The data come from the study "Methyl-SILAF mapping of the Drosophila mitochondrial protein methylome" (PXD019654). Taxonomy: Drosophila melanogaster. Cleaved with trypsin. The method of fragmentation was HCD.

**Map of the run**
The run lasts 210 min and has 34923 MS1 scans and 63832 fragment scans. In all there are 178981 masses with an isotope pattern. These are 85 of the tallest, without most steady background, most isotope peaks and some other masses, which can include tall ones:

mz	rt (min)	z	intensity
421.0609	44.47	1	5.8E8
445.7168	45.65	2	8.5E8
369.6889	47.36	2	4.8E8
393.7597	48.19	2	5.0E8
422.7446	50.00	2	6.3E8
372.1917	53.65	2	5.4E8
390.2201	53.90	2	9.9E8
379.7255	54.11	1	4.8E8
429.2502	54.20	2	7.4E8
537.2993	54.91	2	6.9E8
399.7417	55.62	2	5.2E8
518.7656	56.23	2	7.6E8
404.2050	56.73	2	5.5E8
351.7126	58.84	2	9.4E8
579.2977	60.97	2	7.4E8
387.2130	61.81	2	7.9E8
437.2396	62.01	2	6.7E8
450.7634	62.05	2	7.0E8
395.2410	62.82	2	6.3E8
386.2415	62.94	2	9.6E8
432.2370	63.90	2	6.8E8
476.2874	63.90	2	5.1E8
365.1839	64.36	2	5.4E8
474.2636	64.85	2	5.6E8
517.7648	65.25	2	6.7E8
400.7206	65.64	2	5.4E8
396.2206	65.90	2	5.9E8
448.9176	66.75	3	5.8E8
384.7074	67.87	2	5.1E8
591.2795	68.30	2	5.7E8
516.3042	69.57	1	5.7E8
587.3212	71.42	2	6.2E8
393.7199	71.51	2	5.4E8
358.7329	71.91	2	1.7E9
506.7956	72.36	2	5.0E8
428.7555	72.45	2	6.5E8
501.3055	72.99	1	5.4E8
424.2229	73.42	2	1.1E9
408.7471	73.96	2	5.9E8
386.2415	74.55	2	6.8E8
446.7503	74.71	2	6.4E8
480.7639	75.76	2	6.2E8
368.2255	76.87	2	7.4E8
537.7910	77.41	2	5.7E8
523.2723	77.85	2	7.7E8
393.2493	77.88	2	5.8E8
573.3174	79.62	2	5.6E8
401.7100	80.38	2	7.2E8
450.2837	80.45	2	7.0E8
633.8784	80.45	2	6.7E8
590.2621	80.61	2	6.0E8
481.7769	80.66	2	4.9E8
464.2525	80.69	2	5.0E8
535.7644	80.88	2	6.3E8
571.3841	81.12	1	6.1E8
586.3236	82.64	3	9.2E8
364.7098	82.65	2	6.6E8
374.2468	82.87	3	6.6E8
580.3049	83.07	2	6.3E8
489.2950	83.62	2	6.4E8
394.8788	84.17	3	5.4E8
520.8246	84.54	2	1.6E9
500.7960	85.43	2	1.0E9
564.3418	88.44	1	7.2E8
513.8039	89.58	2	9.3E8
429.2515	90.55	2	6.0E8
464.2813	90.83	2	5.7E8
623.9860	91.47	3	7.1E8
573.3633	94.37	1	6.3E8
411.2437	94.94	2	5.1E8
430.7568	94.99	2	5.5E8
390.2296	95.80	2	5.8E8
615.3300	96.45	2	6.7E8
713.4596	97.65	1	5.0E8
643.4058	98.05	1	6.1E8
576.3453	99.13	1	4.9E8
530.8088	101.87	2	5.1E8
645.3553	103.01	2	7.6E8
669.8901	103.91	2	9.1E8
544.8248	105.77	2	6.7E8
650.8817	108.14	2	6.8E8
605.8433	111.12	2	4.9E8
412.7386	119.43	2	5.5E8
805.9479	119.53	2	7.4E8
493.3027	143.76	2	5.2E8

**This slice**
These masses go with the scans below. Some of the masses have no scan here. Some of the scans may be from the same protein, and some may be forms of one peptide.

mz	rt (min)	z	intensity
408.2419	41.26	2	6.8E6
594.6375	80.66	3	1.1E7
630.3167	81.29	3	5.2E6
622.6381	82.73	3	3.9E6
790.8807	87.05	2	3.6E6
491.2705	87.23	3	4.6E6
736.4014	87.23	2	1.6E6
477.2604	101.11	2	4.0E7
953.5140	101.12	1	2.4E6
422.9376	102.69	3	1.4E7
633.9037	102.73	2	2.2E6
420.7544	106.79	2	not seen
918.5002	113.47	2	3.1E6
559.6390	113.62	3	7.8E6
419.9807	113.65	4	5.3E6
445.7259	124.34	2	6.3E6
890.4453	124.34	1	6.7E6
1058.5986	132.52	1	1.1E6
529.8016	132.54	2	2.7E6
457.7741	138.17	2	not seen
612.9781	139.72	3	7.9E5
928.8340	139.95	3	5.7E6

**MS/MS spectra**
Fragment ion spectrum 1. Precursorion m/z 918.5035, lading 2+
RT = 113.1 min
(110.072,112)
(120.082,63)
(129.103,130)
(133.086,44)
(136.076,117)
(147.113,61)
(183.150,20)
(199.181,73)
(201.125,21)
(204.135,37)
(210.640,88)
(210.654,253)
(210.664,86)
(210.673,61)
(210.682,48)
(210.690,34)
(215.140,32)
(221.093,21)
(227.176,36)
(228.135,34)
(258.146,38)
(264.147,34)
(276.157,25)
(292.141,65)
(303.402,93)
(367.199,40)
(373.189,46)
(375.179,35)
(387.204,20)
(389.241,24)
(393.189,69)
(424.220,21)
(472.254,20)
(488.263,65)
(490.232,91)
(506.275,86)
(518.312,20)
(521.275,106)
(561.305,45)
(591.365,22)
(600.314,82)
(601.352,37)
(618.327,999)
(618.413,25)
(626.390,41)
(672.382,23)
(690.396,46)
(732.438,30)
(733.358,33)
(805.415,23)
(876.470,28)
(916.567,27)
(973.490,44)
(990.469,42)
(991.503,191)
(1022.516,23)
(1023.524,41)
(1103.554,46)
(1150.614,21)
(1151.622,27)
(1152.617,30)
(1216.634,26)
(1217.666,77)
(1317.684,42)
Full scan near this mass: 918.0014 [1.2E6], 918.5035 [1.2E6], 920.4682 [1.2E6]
Candidate: LLPGHTIIAWDPPGYGK with an M+1 precursor
Certainty: 99%
From: SD22712p (CG5377, Q8MRU8)
Annotated peaks: 618.33 y6; 129.10 y1-H2O; 136.08 imm. Y; 110.07 imm. H; 521.28 y5; 506.28 internal PGHTI; 600.31 y11-NH3^2; 1217.67 b11; 199.18 a2; 393.19 internal PGHT; 292.14 internal PGH; 147.11 y1; 1103.55 y10; 1317.68 y12; 990.47 y9; 367.20 y3; 204.14 y2; 601.35 b6-H2O; 227.18 b2; 733.36 y7; 215.14 internal TI; 732.44 b7; 916.57 b9; 1216.63 y11; 424.22 y4; 221.09 internal GY; 518.31 b5

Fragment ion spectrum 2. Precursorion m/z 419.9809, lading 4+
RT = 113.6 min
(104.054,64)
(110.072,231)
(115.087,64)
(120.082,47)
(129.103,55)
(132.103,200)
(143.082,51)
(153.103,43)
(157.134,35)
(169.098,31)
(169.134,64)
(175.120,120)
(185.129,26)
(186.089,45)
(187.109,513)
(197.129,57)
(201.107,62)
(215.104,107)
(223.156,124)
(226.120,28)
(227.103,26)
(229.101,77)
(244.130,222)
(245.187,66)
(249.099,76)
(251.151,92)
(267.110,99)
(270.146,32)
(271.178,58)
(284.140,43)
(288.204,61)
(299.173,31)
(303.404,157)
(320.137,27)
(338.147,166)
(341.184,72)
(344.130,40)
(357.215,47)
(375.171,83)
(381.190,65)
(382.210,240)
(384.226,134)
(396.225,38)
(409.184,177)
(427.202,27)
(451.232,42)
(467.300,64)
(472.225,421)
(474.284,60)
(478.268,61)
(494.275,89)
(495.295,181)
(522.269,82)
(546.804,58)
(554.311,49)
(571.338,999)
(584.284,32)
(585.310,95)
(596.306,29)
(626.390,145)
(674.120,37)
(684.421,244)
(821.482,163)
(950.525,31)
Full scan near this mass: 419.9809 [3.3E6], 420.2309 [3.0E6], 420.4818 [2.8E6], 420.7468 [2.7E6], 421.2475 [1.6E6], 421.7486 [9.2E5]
Candidate: KDPMIAAEHIPWLR
Certainty: 99%
From: SD22712p (CG5377, Q8MRU8)
Annotated peaks: 571.34 y4; 472.23 b4; 684.42 y5; 110.07 imm. H; 244.13 b2; 409.18 internal AAEH; 338.15 internal AEH; 821.48 y6; 223.16 internal HI-CO; 175.12 y1; 267.11 internal EH; 585.31 b5; 251.15 internal HI; 229.10 internal PM; 249.10 internal EH-H2O; 341.18 b3; 115.09 internal AA-CO; 104.05 imm. M; 201.11 internal PM-CO; 288.20 y2; 474.28 y3; 271.18 y2-NH3; 546.80 y9^2; 143.08 internal AA; 554.31 y4-NH3; 284.14 internal PW; 451.23 internal AEHI; 344.13 internal DPM; 157.13 internal IA-CO; 950.53 y7; 226.12 b2-H2O; 320.14 internal AEH-H2O; 227.10 b2-NH3; 185.13 internal IA

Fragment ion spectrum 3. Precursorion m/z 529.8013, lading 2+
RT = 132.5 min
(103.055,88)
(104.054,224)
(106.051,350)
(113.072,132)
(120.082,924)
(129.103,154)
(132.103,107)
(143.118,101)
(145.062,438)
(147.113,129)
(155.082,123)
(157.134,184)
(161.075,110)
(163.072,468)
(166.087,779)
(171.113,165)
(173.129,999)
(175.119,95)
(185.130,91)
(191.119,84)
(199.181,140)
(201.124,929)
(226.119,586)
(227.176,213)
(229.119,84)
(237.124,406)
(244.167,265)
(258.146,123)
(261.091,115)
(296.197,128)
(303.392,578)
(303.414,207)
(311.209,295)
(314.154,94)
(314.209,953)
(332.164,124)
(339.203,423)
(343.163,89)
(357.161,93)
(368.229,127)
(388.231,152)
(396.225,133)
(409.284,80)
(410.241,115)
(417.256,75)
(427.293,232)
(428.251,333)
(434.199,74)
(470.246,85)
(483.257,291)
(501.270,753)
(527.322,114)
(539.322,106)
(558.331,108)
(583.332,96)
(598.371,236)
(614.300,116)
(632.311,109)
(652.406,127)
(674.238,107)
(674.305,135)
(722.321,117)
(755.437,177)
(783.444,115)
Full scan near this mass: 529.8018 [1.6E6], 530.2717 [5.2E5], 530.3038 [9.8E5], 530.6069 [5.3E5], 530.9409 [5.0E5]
Candidate: SLLLMPGALGS
Certainty: 99%
From: SD22712p (CG5377, Q8MRU8)
Annotated peaks: 173.13 a2; 314.21 b3; 201.12 b2; 501.27 y6; 226.12 internal PGA; 163.07 y2; 145.06 y2-H2O; 339.20 internal PGAL; 106.05 y1; 483.26 y6-H2O; 427.29 b4; 104.05 imm. M; 227.18 internal LL; 157.13 internal AL-CO; 171.11 internal LG; 199.18 internal LL-CO; 396.23 internal PGALG; 296.20 b3-H2O; 155.08 internal PG; 258.15 y3-H2O; 614.30 y7-H2O; 783.44 b8; 632.31 y7; 558.33 b5; 143.12 internal LG-CO; 357.16 internal MPGA; 185.13 internal AL; 409.28 b4-H2O

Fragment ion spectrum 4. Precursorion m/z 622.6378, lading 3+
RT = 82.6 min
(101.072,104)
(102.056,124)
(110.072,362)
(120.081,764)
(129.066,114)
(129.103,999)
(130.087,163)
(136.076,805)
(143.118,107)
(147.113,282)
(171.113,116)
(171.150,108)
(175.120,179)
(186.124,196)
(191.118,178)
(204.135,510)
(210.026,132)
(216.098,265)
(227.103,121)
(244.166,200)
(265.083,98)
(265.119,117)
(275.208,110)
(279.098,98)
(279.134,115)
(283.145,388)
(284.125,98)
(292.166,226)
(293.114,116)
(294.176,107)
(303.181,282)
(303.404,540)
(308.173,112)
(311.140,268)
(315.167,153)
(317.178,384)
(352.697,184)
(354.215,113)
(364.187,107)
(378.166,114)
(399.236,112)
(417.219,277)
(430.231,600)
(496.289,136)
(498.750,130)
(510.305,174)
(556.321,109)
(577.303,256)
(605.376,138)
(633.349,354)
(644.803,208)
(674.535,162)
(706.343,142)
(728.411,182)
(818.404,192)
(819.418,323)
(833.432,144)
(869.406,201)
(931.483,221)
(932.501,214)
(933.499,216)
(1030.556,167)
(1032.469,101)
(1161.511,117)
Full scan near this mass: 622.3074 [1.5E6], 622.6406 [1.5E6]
Candidate: ERLPHAEYYEFPEGK with an M+1 precursor
Certainty: 99%
From: SD22712p (CG5377, Q8MRU8)
Annotated peaks: 129.10 y1-H2O; 136.08 imm. Y; 120.08 imm. F; 430.23 y4; 204.14 y2; 317.18 b5^2; 110.07 imm. H; 633.35 b5; 147.11 y1; 417.22 b7^2; 577.30 y5; 644.80 b10^2; 869.41 y7; 186.12 y2-H2O; 352.70 b6^2; 191.12 b3-H2O^2; 130.09 y1-NH3; 315.17 y3-H2O; 833.43 b7; 706.34 y6; 496.29 b4; 498.75 b8^2; 102.06 a1; 227.10 internal PE; 265.12 internal EY-CO; 1161.51 y9; 293.11 internal EY; 308.17 b5-H2O^2; 399.24 b3; 1032.47 y8; 284.13 internal PEG

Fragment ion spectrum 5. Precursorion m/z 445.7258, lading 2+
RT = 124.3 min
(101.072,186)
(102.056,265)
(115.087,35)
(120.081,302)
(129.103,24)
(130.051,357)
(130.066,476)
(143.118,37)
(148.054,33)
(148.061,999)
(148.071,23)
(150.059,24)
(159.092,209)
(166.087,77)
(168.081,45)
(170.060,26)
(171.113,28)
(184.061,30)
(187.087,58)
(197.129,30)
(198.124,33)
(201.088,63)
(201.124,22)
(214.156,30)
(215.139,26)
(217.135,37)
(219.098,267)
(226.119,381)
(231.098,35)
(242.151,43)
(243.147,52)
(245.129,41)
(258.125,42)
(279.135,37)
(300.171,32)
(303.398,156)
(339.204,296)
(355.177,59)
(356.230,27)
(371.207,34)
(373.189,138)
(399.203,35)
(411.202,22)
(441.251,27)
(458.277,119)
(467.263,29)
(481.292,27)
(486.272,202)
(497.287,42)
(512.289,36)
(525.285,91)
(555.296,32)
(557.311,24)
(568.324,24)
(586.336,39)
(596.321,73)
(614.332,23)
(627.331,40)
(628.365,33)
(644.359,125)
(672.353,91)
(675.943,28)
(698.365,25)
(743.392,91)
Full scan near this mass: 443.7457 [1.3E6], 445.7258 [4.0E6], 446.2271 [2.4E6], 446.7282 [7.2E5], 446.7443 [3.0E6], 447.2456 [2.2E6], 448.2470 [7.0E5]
Candidate: FPQLWAE
Certainty: 95%
From: SD22712p (CG5377, Q8MRU8)
Annotated peaks: 148.06 y1; 226.12 internal PQ; 130.05 y1-H2O; 120.08 imm. F; 339.20 internal PQL; 219.10 y2; 102.06 imm. E; 159.09 imm. W; 486.27 b4; 101.07 imm. Q; 373.19 b3; 644.36 a5; 458.28 a4; 743.39 b6; 525.29 internal PQLW; 672.35 b5; 596.32 internal PQLWA; 201.09 y2-H2O; 355.18 b3-H2O; 242.15 internal QL; 258.13 internal WA; 245.13 b2; 217.14 a2; 371.21 internal LWA; 198.12 internal PQ-CO; 300.17 internal LW; 214.16 internal QL-CO

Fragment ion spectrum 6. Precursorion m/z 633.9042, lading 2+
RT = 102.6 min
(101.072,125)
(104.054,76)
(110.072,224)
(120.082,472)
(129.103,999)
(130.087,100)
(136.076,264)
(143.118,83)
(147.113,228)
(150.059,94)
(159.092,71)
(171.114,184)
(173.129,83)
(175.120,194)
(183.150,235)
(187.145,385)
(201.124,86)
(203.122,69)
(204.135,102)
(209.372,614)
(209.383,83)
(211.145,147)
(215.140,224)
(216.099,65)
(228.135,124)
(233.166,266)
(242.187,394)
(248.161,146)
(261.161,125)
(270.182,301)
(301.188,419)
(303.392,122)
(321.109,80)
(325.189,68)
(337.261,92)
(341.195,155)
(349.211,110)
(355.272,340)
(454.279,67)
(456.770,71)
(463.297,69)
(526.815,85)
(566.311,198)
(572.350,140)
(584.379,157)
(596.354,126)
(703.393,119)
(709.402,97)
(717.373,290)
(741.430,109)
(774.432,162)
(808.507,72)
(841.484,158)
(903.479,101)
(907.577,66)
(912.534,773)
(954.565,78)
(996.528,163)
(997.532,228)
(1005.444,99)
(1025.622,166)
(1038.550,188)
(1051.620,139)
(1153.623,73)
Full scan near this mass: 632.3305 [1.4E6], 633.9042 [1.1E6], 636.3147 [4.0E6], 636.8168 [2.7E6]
Candidate: IKIPTFILHGK
Certainty: 99%
From: SD22712p (CG5377, Q8MRU8)
Annotated peaks: 129.10 y1-H2O; 912.53 y8; 120.08 imm. F; 242.19 b2; 355.27 b3; 147.11 y1; 110.07 imm. H; 1025.62 y9; 341.20 y3; 572.35 internal PTFIL; 349.21 y6-NH3^2; 204.14 y2; 130.09 y1-NH3; 709.40 internal PTFILH; 337.26 b3-H2O; 456.77 y8^2; 454.28 y4
Apparently also in the isolation window: TIPLEQPNLLK/2 at m/z 633.38, with 215.14 b2; 584.38 y5; 841.48 y7; 954.57 y8; 1051.62 y9

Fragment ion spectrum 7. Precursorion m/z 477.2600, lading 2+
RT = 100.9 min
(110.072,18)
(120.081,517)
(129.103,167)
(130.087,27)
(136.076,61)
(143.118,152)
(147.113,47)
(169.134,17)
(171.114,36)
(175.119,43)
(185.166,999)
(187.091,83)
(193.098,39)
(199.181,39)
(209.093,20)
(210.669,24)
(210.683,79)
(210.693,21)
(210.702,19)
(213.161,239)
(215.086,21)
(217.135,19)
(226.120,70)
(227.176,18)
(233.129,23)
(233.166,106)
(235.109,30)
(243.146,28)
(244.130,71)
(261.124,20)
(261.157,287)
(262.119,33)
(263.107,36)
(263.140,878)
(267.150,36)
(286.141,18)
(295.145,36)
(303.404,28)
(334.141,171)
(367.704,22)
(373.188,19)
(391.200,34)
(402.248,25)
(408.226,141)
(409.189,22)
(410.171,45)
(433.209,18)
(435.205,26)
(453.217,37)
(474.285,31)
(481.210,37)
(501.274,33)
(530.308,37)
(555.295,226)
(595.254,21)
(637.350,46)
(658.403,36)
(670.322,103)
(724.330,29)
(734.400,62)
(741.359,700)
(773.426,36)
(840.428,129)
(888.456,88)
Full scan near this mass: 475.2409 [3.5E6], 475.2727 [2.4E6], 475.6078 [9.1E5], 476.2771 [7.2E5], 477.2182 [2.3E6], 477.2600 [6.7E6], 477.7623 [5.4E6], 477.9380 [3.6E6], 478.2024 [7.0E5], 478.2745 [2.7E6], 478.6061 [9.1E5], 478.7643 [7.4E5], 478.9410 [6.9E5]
Candidate: LVADFFNK
Certainty: 99%
From: SD22712p (CG5377, Q8MRU8)
Annotated peaks: 185.17 a2; 741.36 y6; 120.08 imm. F; 261.16 y2; 213.16 b2; 555.30 y4; 334.14 internal ADF; 129.10 y1-H2O; 408.23 y3; 840.43 y7; 670.32 y5; 244.13 y2-NH3; 147.11 y1; 410.17 internal DFF; 481.21 internal ADFF; 267.15 internal FF-CO; 295.15 internal FF; 391.20 y3-NH3; 262.12 internal FN; 724.33 y6-NH3; 243.15 y2-H2O; 130.09 y1-NH3; 409.19 internal FFN; 433.21 internal VADF; 286.14 internal VAD
Apparently also in the isolation window: GLFIIDDKQNLR/3 at m/z 477.94, with 171.11 b2; 175.12 y1; 402.25 y3; 530.31 y4; 658.40 y5; 773.43 y6; 888.46 y7

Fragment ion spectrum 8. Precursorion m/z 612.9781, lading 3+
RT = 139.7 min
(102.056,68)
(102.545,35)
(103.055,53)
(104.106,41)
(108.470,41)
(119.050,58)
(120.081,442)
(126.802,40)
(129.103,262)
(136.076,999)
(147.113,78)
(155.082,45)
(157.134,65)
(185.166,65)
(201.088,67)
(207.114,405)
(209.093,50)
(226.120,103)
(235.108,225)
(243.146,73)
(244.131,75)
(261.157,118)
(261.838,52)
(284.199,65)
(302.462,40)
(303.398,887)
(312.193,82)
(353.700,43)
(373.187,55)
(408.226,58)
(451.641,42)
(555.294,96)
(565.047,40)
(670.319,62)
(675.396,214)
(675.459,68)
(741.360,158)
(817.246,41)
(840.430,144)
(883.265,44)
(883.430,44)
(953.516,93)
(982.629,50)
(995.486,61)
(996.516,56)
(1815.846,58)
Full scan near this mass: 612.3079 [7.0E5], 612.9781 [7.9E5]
Candidate: YAEEFNKLVADFFNK with an M+2 precursor
Certainty: 99%
From: SD22712p (CG5377, Q8MRU8)
Annotated peaks: 136.08 imm. Y; 120.08 imm. F; 207.11 a2; 129.10 y1-H2O; 235.11 b2; 741.36 y6; 840.43 y7; 261.16 y2; 555.29 y4; 953.52 y8; 147.11 y1; 244.13 y2-NH3; 243.15 y2-H2O; 102.06 imm. E; 201.09 internal AE; 284.20 internal LVA; 670.32 y5; 995.49 b8; 408.23 y3

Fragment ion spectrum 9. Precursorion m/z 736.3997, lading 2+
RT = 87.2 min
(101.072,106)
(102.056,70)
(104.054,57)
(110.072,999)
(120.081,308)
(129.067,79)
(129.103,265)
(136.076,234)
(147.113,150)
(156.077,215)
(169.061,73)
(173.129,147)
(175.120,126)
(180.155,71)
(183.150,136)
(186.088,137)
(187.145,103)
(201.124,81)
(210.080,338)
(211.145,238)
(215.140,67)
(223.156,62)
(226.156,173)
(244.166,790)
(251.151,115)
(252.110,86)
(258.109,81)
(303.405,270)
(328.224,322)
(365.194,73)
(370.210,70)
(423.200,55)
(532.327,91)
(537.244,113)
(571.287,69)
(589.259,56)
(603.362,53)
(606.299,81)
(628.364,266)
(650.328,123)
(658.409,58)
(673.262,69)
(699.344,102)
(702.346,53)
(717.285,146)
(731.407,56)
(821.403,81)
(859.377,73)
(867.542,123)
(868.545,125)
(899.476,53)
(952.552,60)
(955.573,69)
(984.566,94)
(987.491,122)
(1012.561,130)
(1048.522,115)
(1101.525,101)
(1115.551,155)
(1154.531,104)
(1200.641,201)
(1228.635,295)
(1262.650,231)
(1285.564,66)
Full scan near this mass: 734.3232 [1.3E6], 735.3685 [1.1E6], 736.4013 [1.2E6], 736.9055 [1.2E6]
Candidate: TDFRPQIEQLPK
Certainty: 99%
From: SD22712p (CG5377, Q8MRU8)
Annotated peaks: 244.17 y2; 120.08 imm. F; 1228.64 b10; 628.36 y10^2; 129.10 y1-H2O; 1200.64 a10; 226.16 y2-H2O; 1115.55 b9; 147.11 y1; 987.49 b8; 101.07 imm. Q; 102.06 imm. E; 952.55 y8

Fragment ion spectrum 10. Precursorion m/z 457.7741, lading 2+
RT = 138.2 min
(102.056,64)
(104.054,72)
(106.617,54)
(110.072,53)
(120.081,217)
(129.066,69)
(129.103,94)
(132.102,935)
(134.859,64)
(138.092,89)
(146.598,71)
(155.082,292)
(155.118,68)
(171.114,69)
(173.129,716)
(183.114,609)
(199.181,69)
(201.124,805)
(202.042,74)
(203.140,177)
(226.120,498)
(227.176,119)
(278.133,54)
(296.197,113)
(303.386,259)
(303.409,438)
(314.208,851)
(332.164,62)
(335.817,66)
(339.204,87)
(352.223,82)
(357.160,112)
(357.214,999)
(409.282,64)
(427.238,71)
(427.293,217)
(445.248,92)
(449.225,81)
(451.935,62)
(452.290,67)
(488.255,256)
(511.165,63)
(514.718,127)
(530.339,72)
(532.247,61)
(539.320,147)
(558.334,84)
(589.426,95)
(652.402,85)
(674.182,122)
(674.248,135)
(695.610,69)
Relative to scan 3, this peptide measures about 144.05 Da lighter. Recurring here: that scan's b2, b3, b4 and b5. Shifted by that mass: that scan's y6 to 357.21 (y4 here), y7 to 488.26 (y5 here).
Candidate: SLLLMPGAL
Certainty: 99%
From: SD22712p (CG5377, Q8MRU8)
Annotated peaks: 357.21 y4; 132.10 y1; 314.21 b3; 201.12 b2; 173.13 a2; 183.11 b2-H2O; 226.12 internal PGA; 155.08 internal PG; 488.26 y5; 427.29 b4; 203.14 y2; 227.18 internal LL; 296.20 b3-H2O; 357.16 internal MPGA; 339.20 y4-H2O; 558.33 b5; 104.05 imm. M; 530.34 a5; 129.07 internal GA; 199.18 internal LL-CO; 409.28 b4-H2O

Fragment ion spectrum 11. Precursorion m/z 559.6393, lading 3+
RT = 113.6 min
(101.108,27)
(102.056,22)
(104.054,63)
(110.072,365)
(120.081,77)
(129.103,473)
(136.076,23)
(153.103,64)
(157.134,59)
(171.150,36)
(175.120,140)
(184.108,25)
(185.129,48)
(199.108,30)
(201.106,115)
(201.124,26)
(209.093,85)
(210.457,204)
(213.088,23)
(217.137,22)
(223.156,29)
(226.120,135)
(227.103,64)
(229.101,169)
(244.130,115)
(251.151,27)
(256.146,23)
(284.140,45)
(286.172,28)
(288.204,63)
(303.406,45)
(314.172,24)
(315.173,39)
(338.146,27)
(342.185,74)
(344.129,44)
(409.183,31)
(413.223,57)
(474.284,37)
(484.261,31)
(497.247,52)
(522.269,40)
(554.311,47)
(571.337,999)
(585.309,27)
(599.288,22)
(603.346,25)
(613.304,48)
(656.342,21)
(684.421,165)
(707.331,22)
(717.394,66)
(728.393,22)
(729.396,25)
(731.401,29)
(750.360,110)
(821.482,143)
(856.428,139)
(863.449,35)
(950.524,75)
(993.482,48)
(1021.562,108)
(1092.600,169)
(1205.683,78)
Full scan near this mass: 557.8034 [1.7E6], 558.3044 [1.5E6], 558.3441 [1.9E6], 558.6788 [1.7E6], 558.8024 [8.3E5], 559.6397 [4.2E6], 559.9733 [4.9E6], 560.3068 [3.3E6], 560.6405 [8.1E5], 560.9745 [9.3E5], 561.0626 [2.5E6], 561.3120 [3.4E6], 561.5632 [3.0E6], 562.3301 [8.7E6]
The same neutral mass as scan 2, at another charge and at about the same time. Recurring here: that scan's b5, y1, y2, y3, y4, y5, y6 and y7.
Candidate: KDPMIAAEHIPWLR
Certainty: 99%
From: SD22712p (CG5377, Q8MRU8)
Annotated peaks: 571.34 y4; 110.07 imm. H; 1092.60 y9; 229.10 internal PM; 684.42 y5; 821.48 y6; 175.12 y1; 856.43 b8; 226.12 b2-H2O; 201.11 internal PM-CO; 244.13 b2; 1021.56 y8; 1205.68 y10; 950.52 y7; 342.19 internal PMI; 717.39 y12^2; 227.10 b2-NH3; 104.05 imm. M; 288.20 y2; 157.13 internal IA-CO; 413.22 internal PMIA; 497.25 b9^2; 185.13 internal IA; 613.30 internal PMIAAE; 993.48 b9; 554.31 y4-NH3; 284.14 internal PW; 344.13 internal DPM; 474.28 y3; 409.18 internal AAEH; 484.26 internal PMIAA; 223.16 internal HI-CO; 286.17 y4^2; 585.31 b5; 251.15 internal HI; 101.11 a1; 338.15 internal AEH; 603.35 y10^2; 256.15 internal PW-CO; 213.09 internal DP; 102.06 imm. E; 656.34 b6

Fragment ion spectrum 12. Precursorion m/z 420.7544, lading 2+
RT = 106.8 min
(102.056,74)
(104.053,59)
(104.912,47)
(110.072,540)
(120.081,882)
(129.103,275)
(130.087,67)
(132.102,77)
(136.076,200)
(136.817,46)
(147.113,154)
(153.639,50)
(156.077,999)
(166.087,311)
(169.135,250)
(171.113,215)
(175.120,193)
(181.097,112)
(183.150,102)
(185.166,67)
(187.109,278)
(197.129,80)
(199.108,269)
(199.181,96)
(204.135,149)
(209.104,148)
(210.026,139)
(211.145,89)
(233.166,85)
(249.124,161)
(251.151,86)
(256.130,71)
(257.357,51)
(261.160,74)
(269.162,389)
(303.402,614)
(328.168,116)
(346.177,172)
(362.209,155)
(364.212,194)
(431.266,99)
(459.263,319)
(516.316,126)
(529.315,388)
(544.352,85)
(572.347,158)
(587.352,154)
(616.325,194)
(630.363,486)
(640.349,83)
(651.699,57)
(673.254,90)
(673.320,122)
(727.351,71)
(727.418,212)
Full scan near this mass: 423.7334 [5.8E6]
Candidate: IPTFILH
Certainty: 99%
From: SD22712p (CG5377, Q8MRU8)
Annotated peaks: 156.08 y1; 120.08 imm. F; 110.07 imm. H; 630.36 y5; 269.16 y2; 529.32 y4; 459.26 b4; 199.11 internal PT; 171.11 internal PT-CO; 727.42 y6; 364.21 y6^2; 346.18 internal PTF; 249.12 internal TF; 572.35 b5; 362.21 internal TFI; 328.17 internal PTF-H2O; 181.10 internal PT-H2O; 183.15 a2; 431.27 a4; 211.15 b2; 251.15 y2-H2O; 233.17 internal FI-CO; 544.35 a5; 261.16 internal FI

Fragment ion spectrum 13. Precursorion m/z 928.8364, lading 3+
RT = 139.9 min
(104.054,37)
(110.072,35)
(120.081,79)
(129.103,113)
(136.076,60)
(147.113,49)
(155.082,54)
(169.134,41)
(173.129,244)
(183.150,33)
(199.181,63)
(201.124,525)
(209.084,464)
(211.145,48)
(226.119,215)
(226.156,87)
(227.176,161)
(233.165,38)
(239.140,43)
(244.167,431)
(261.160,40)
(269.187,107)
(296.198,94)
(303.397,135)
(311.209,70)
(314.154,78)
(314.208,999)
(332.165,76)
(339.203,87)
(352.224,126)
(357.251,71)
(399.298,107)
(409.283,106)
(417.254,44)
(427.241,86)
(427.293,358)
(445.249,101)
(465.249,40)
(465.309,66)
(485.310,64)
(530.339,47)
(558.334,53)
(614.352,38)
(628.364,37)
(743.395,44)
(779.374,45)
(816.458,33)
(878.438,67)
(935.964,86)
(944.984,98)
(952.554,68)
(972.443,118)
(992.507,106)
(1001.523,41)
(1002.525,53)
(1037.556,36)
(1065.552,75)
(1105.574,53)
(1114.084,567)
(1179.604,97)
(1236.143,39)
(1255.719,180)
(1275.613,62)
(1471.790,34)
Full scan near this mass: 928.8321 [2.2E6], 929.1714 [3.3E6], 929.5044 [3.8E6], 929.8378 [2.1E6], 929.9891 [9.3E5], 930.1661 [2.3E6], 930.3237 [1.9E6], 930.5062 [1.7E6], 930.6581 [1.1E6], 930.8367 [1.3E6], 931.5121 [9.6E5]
Compared with scan 9, the neutral mass is about 1312.70 Da heavier. Shared peaks include scan 9's y1, y2, y8 and y10^2.
Candidate: SLLLMPGALGSSWTDFRPQIEQLPK
Certainty: 99%
From: SD22712p (CG5377, Q8MRU8)
Annotated peaks: 314.21 b3; 1114.08 y20^2; 201.12 b2; 244.17 y2; 427.29 b4; 173.13 a2; 226.12 internal PQ; 1255.72 y10; 227.18 internal LL; 129.10 y1-H2O; 399.30 a4; 409.28 b4-H2O; 944.98 y16^2; 1179.60 y21^2; 296.20 b3-H2O; 339.20 internal PQI; 226.16 y2-H2O; 120.08 imm. F; 1065.55 y19^2; 357.25 y3; 952.55 y8; 485.31 y4; 199.18 internal LL-CO; 155.08 internal PG; 1105.57 y20-NH3^2; 558.33 b5; 147.11 y1; 211.15 internal LP; 530.34 a5; 1001.52 y17^2; 1236.14 y22^2; 614.35 y5; 104.05 imm. M; 628.36 y10^2; 1471.79 y12; 183.15 internal LP-CO

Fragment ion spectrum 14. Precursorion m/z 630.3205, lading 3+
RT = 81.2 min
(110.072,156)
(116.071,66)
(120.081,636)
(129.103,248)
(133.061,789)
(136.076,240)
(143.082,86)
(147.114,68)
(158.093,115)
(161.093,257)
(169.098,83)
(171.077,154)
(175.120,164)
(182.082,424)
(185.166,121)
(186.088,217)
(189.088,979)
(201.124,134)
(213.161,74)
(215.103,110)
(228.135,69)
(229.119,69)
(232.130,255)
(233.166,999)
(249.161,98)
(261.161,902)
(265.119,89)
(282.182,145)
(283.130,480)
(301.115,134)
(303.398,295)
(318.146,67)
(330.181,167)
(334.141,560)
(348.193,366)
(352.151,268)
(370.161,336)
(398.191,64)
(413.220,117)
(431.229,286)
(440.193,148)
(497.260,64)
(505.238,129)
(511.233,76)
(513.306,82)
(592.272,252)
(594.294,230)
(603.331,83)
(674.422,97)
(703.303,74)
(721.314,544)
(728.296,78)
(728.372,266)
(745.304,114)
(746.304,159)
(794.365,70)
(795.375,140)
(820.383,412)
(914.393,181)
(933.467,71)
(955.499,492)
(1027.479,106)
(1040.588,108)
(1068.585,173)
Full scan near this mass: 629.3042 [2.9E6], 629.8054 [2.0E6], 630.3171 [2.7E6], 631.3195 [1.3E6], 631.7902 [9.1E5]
Candidate: VRVNGSDLNIVESGSGER with an M+1 precursor
Certainty: 90%
From: SD22712p (CG5377, Q8MRU8)
Annotated peaks: 721.31 y7; 955.50 b9; 820.38 y8; 352.15 y7-H2O^2; 728.37 b7; 592.27 y6; 1068.59 b10; 175.12 y1; 505.24 y5; 158.09 y1-NH3; 1040.59 a10; 703.30 y7-H2O; 933.47 y9

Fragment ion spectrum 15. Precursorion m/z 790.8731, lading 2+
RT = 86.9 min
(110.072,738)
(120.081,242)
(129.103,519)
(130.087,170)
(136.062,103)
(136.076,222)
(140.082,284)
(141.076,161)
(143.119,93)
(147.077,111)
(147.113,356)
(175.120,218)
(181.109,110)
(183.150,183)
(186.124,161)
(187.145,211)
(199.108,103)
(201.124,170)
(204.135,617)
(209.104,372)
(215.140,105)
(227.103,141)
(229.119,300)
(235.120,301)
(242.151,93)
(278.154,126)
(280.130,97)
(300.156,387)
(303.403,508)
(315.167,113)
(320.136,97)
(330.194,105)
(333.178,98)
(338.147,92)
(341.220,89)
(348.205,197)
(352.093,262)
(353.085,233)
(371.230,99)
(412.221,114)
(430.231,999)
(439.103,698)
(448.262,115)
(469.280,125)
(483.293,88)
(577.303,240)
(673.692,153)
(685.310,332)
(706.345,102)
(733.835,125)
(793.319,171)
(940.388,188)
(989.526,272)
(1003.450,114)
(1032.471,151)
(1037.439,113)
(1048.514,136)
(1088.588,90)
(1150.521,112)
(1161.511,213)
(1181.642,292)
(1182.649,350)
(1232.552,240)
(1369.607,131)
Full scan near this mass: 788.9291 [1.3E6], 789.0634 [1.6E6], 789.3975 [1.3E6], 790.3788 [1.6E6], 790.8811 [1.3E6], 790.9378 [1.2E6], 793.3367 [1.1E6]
Candidate: LPHAEYYEFPEGK with an M+1 precursor
Certainty: 90%
From: SD22712p (CG5377, Q8MRU8)
Annotated peaks: 430.23 y4; 110.07 imm. H; 204.14 y2; 129.10 y1-H2O; 209.10 internal HA; 147.11 y1; 685.31 y11^2; 235.12 internal PH; 120.08 imm. F; 1232.55 y10; 577.30 y5; 136.08 imm. Y; 1161.51 y9; 348.21 b3; 183.15 a2; 130.09 y1-NH3; 186.12 y2-H2O; 1032.47 y8; 227.10 internal PE; 1369.61 y11; 733.84 y12^2; 1003.45 b8; 412.22 y4-H2O; 315.17 y3-H2O; 1150.52 b9; 181.11 internal HA-CO; 330.19 b3-H2O; 199.11 internal PE-CO; 706.35 y6; 333.18 y3; 320.14 internal HAE-H2O; 338.15 internal HAE

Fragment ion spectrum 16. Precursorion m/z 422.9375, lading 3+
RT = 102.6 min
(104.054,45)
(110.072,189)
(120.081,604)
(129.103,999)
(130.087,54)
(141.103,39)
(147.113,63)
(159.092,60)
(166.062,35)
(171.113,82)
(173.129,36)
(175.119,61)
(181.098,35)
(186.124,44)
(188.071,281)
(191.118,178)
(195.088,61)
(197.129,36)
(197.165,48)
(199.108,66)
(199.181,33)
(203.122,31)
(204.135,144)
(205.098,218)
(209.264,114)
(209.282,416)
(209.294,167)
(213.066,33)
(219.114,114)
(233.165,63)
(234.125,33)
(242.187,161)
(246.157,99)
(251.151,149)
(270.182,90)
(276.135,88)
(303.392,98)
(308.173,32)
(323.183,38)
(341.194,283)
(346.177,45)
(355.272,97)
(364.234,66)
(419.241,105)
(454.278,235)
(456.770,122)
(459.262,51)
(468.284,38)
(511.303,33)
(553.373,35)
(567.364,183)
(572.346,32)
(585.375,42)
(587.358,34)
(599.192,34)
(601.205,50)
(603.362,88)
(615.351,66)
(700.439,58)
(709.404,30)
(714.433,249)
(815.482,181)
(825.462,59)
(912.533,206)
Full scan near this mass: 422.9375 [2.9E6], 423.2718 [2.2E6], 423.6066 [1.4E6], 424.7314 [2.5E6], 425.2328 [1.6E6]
The same neutral mass as scan 6, in a different charge state and at about the same time. The peaks in common include scan 6's b2, b3, y1, y2, y3, y4, y8 and y8^2.
Candidate: IKIPTFILHGK
Certainty: 99%
From: SD22712p (CG5377, Q8MRU8)
Annotated peaks: 129.10 y1-H2O; 120.08 imm. F; 341.19 y3; 714.43 y6; 454.28 y4; 912.53 y8; 110.07 imm. H; 567.36 y5; 815.48 y7; 242.19 b2; 204.14 y2; 456.77 y8^2; 355.27 b3; 364.23 internal ILH; 147.11 y1; 700.44 b6; 130.09 y1-NH3; 459.26 internal IPTF; 346.18 internal PTF; 186.12 y2-H2O; 323.18 y3-H2O; 553.37 b5; 511.30 internal FILH; 572.35 internal PTFIL; 308.17 internal LHG; 709.40 internal PTFILH

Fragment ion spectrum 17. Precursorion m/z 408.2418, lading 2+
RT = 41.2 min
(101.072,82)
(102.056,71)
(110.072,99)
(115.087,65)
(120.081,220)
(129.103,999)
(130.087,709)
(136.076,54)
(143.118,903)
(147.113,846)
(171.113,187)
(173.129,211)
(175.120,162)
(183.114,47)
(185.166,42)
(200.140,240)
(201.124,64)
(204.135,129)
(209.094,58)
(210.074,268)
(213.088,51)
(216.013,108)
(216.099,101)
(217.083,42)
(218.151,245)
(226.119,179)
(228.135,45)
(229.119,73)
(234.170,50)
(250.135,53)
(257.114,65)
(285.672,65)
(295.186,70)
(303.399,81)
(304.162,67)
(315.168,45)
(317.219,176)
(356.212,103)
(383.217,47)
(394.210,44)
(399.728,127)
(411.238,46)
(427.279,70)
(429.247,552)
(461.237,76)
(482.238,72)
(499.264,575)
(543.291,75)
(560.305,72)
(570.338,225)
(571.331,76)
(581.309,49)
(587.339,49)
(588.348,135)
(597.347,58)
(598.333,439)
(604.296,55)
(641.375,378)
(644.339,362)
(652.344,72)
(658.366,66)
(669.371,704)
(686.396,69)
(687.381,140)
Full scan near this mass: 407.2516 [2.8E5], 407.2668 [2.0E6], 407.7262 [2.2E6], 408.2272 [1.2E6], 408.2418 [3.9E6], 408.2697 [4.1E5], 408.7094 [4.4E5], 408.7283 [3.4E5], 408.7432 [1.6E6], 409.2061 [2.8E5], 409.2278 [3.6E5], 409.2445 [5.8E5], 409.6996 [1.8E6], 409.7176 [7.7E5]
Candidate: NIRDVAK
Certainty: 98%
From: SD22712p (CG5377, Q8MRU8)
Annotated peaks: 129.10 y1-H2O; 143.12 internal VA-CO; 147.11 y1; 130.09 y1-NH3; 669.37 b6; 499.26 b4; 598.33 b5; 641.38 a6; 218.15 y2; 200.14 a2; 570.34 y5-H2O; 171.11 internal VA; 317.22 y3; 588.35 y5; 399.73 precursor-NH3^2; 652.34 b6-NH3; 482.24 b4-NH3; 285.67 y5-H2O^2; 201.12 y2-NH3; 250.14 b4^2; 581.31 b5-NH3; 228.14 b2

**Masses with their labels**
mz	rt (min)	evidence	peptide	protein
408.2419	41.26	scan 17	NIRDVAK	SD22712p (Q8MRU8)
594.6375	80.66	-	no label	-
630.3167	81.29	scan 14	VRVNGSDLNIVESGSGER with an M+1 precursor	SD22712p (Q8MRU8)
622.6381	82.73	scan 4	ERLPHAEYYEFPEGK with an M+1 precursor	SD22712p (Q8MRU8)
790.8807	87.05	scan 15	LPHAEYYEFPEGK with an M+1 precursor	SD22712p (Q8MRU8)
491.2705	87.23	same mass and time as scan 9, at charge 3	TDFRPQIEQLPK	SD22712p (Q8MRU8)
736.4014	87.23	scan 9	TDFRPQIEQLPK	SD22712p (Q8MRU8)
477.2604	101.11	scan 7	LVADFFNK	SD22712p (Q8MRU8)
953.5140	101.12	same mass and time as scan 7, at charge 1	LVADFFNK	SD22712p (Q8MRU8)
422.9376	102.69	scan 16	IKIPTFILHGK	SD22712p (Q8MRU8)
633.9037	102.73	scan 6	IKIPTFILHGK	SD22712p (Q8MRU8)
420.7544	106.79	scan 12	IPTFILH	SD22712p (Q8MRU8)
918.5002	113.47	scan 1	LLPGHTIIAWDPPGYGK with an M+1 precursor	SD22712p (Q8MRU8)
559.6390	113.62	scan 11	KDPMIAAEHIPWLR	SD22712p (Q8MRU8)
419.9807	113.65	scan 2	KDPMIAAEHIPWLR	SD22712p (Q8MRU8)
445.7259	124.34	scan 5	FPQLWAE	SD22712p (Q8MRU8)
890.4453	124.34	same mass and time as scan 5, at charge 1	FPQLWAE	SD22712p (Q8MRU8)
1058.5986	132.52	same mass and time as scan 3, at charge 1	SLLLMPGALGS	SD22712p (Q8MRU8)
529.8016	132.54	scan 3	SLLLMPGALGS	SD22712p (Q8MRU8)
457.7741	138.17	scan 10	SLLLMPGAL	SD22712p (Q8MRU8)
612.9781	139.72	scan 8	YAEEFNKLVADFFNK with an M+2 precursor	SD22712p (Q8MRU8)
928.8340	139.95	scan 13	SLLLMPGALGSSWTDFRPQIEQLPK	SD22712p (Q8MRU8)

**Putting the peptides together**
- Scans 1, 2, 3, 4, 5, 6, 7, 8, 9, 10, 11, 12, 13, 14, 15, 16 and 17: 15 peptides of SD22712p (CG5377, Q8MRU8). These scans cover residues 26-85, 162-168, 186-192, 216-255 and 262-276 of its 278 residues.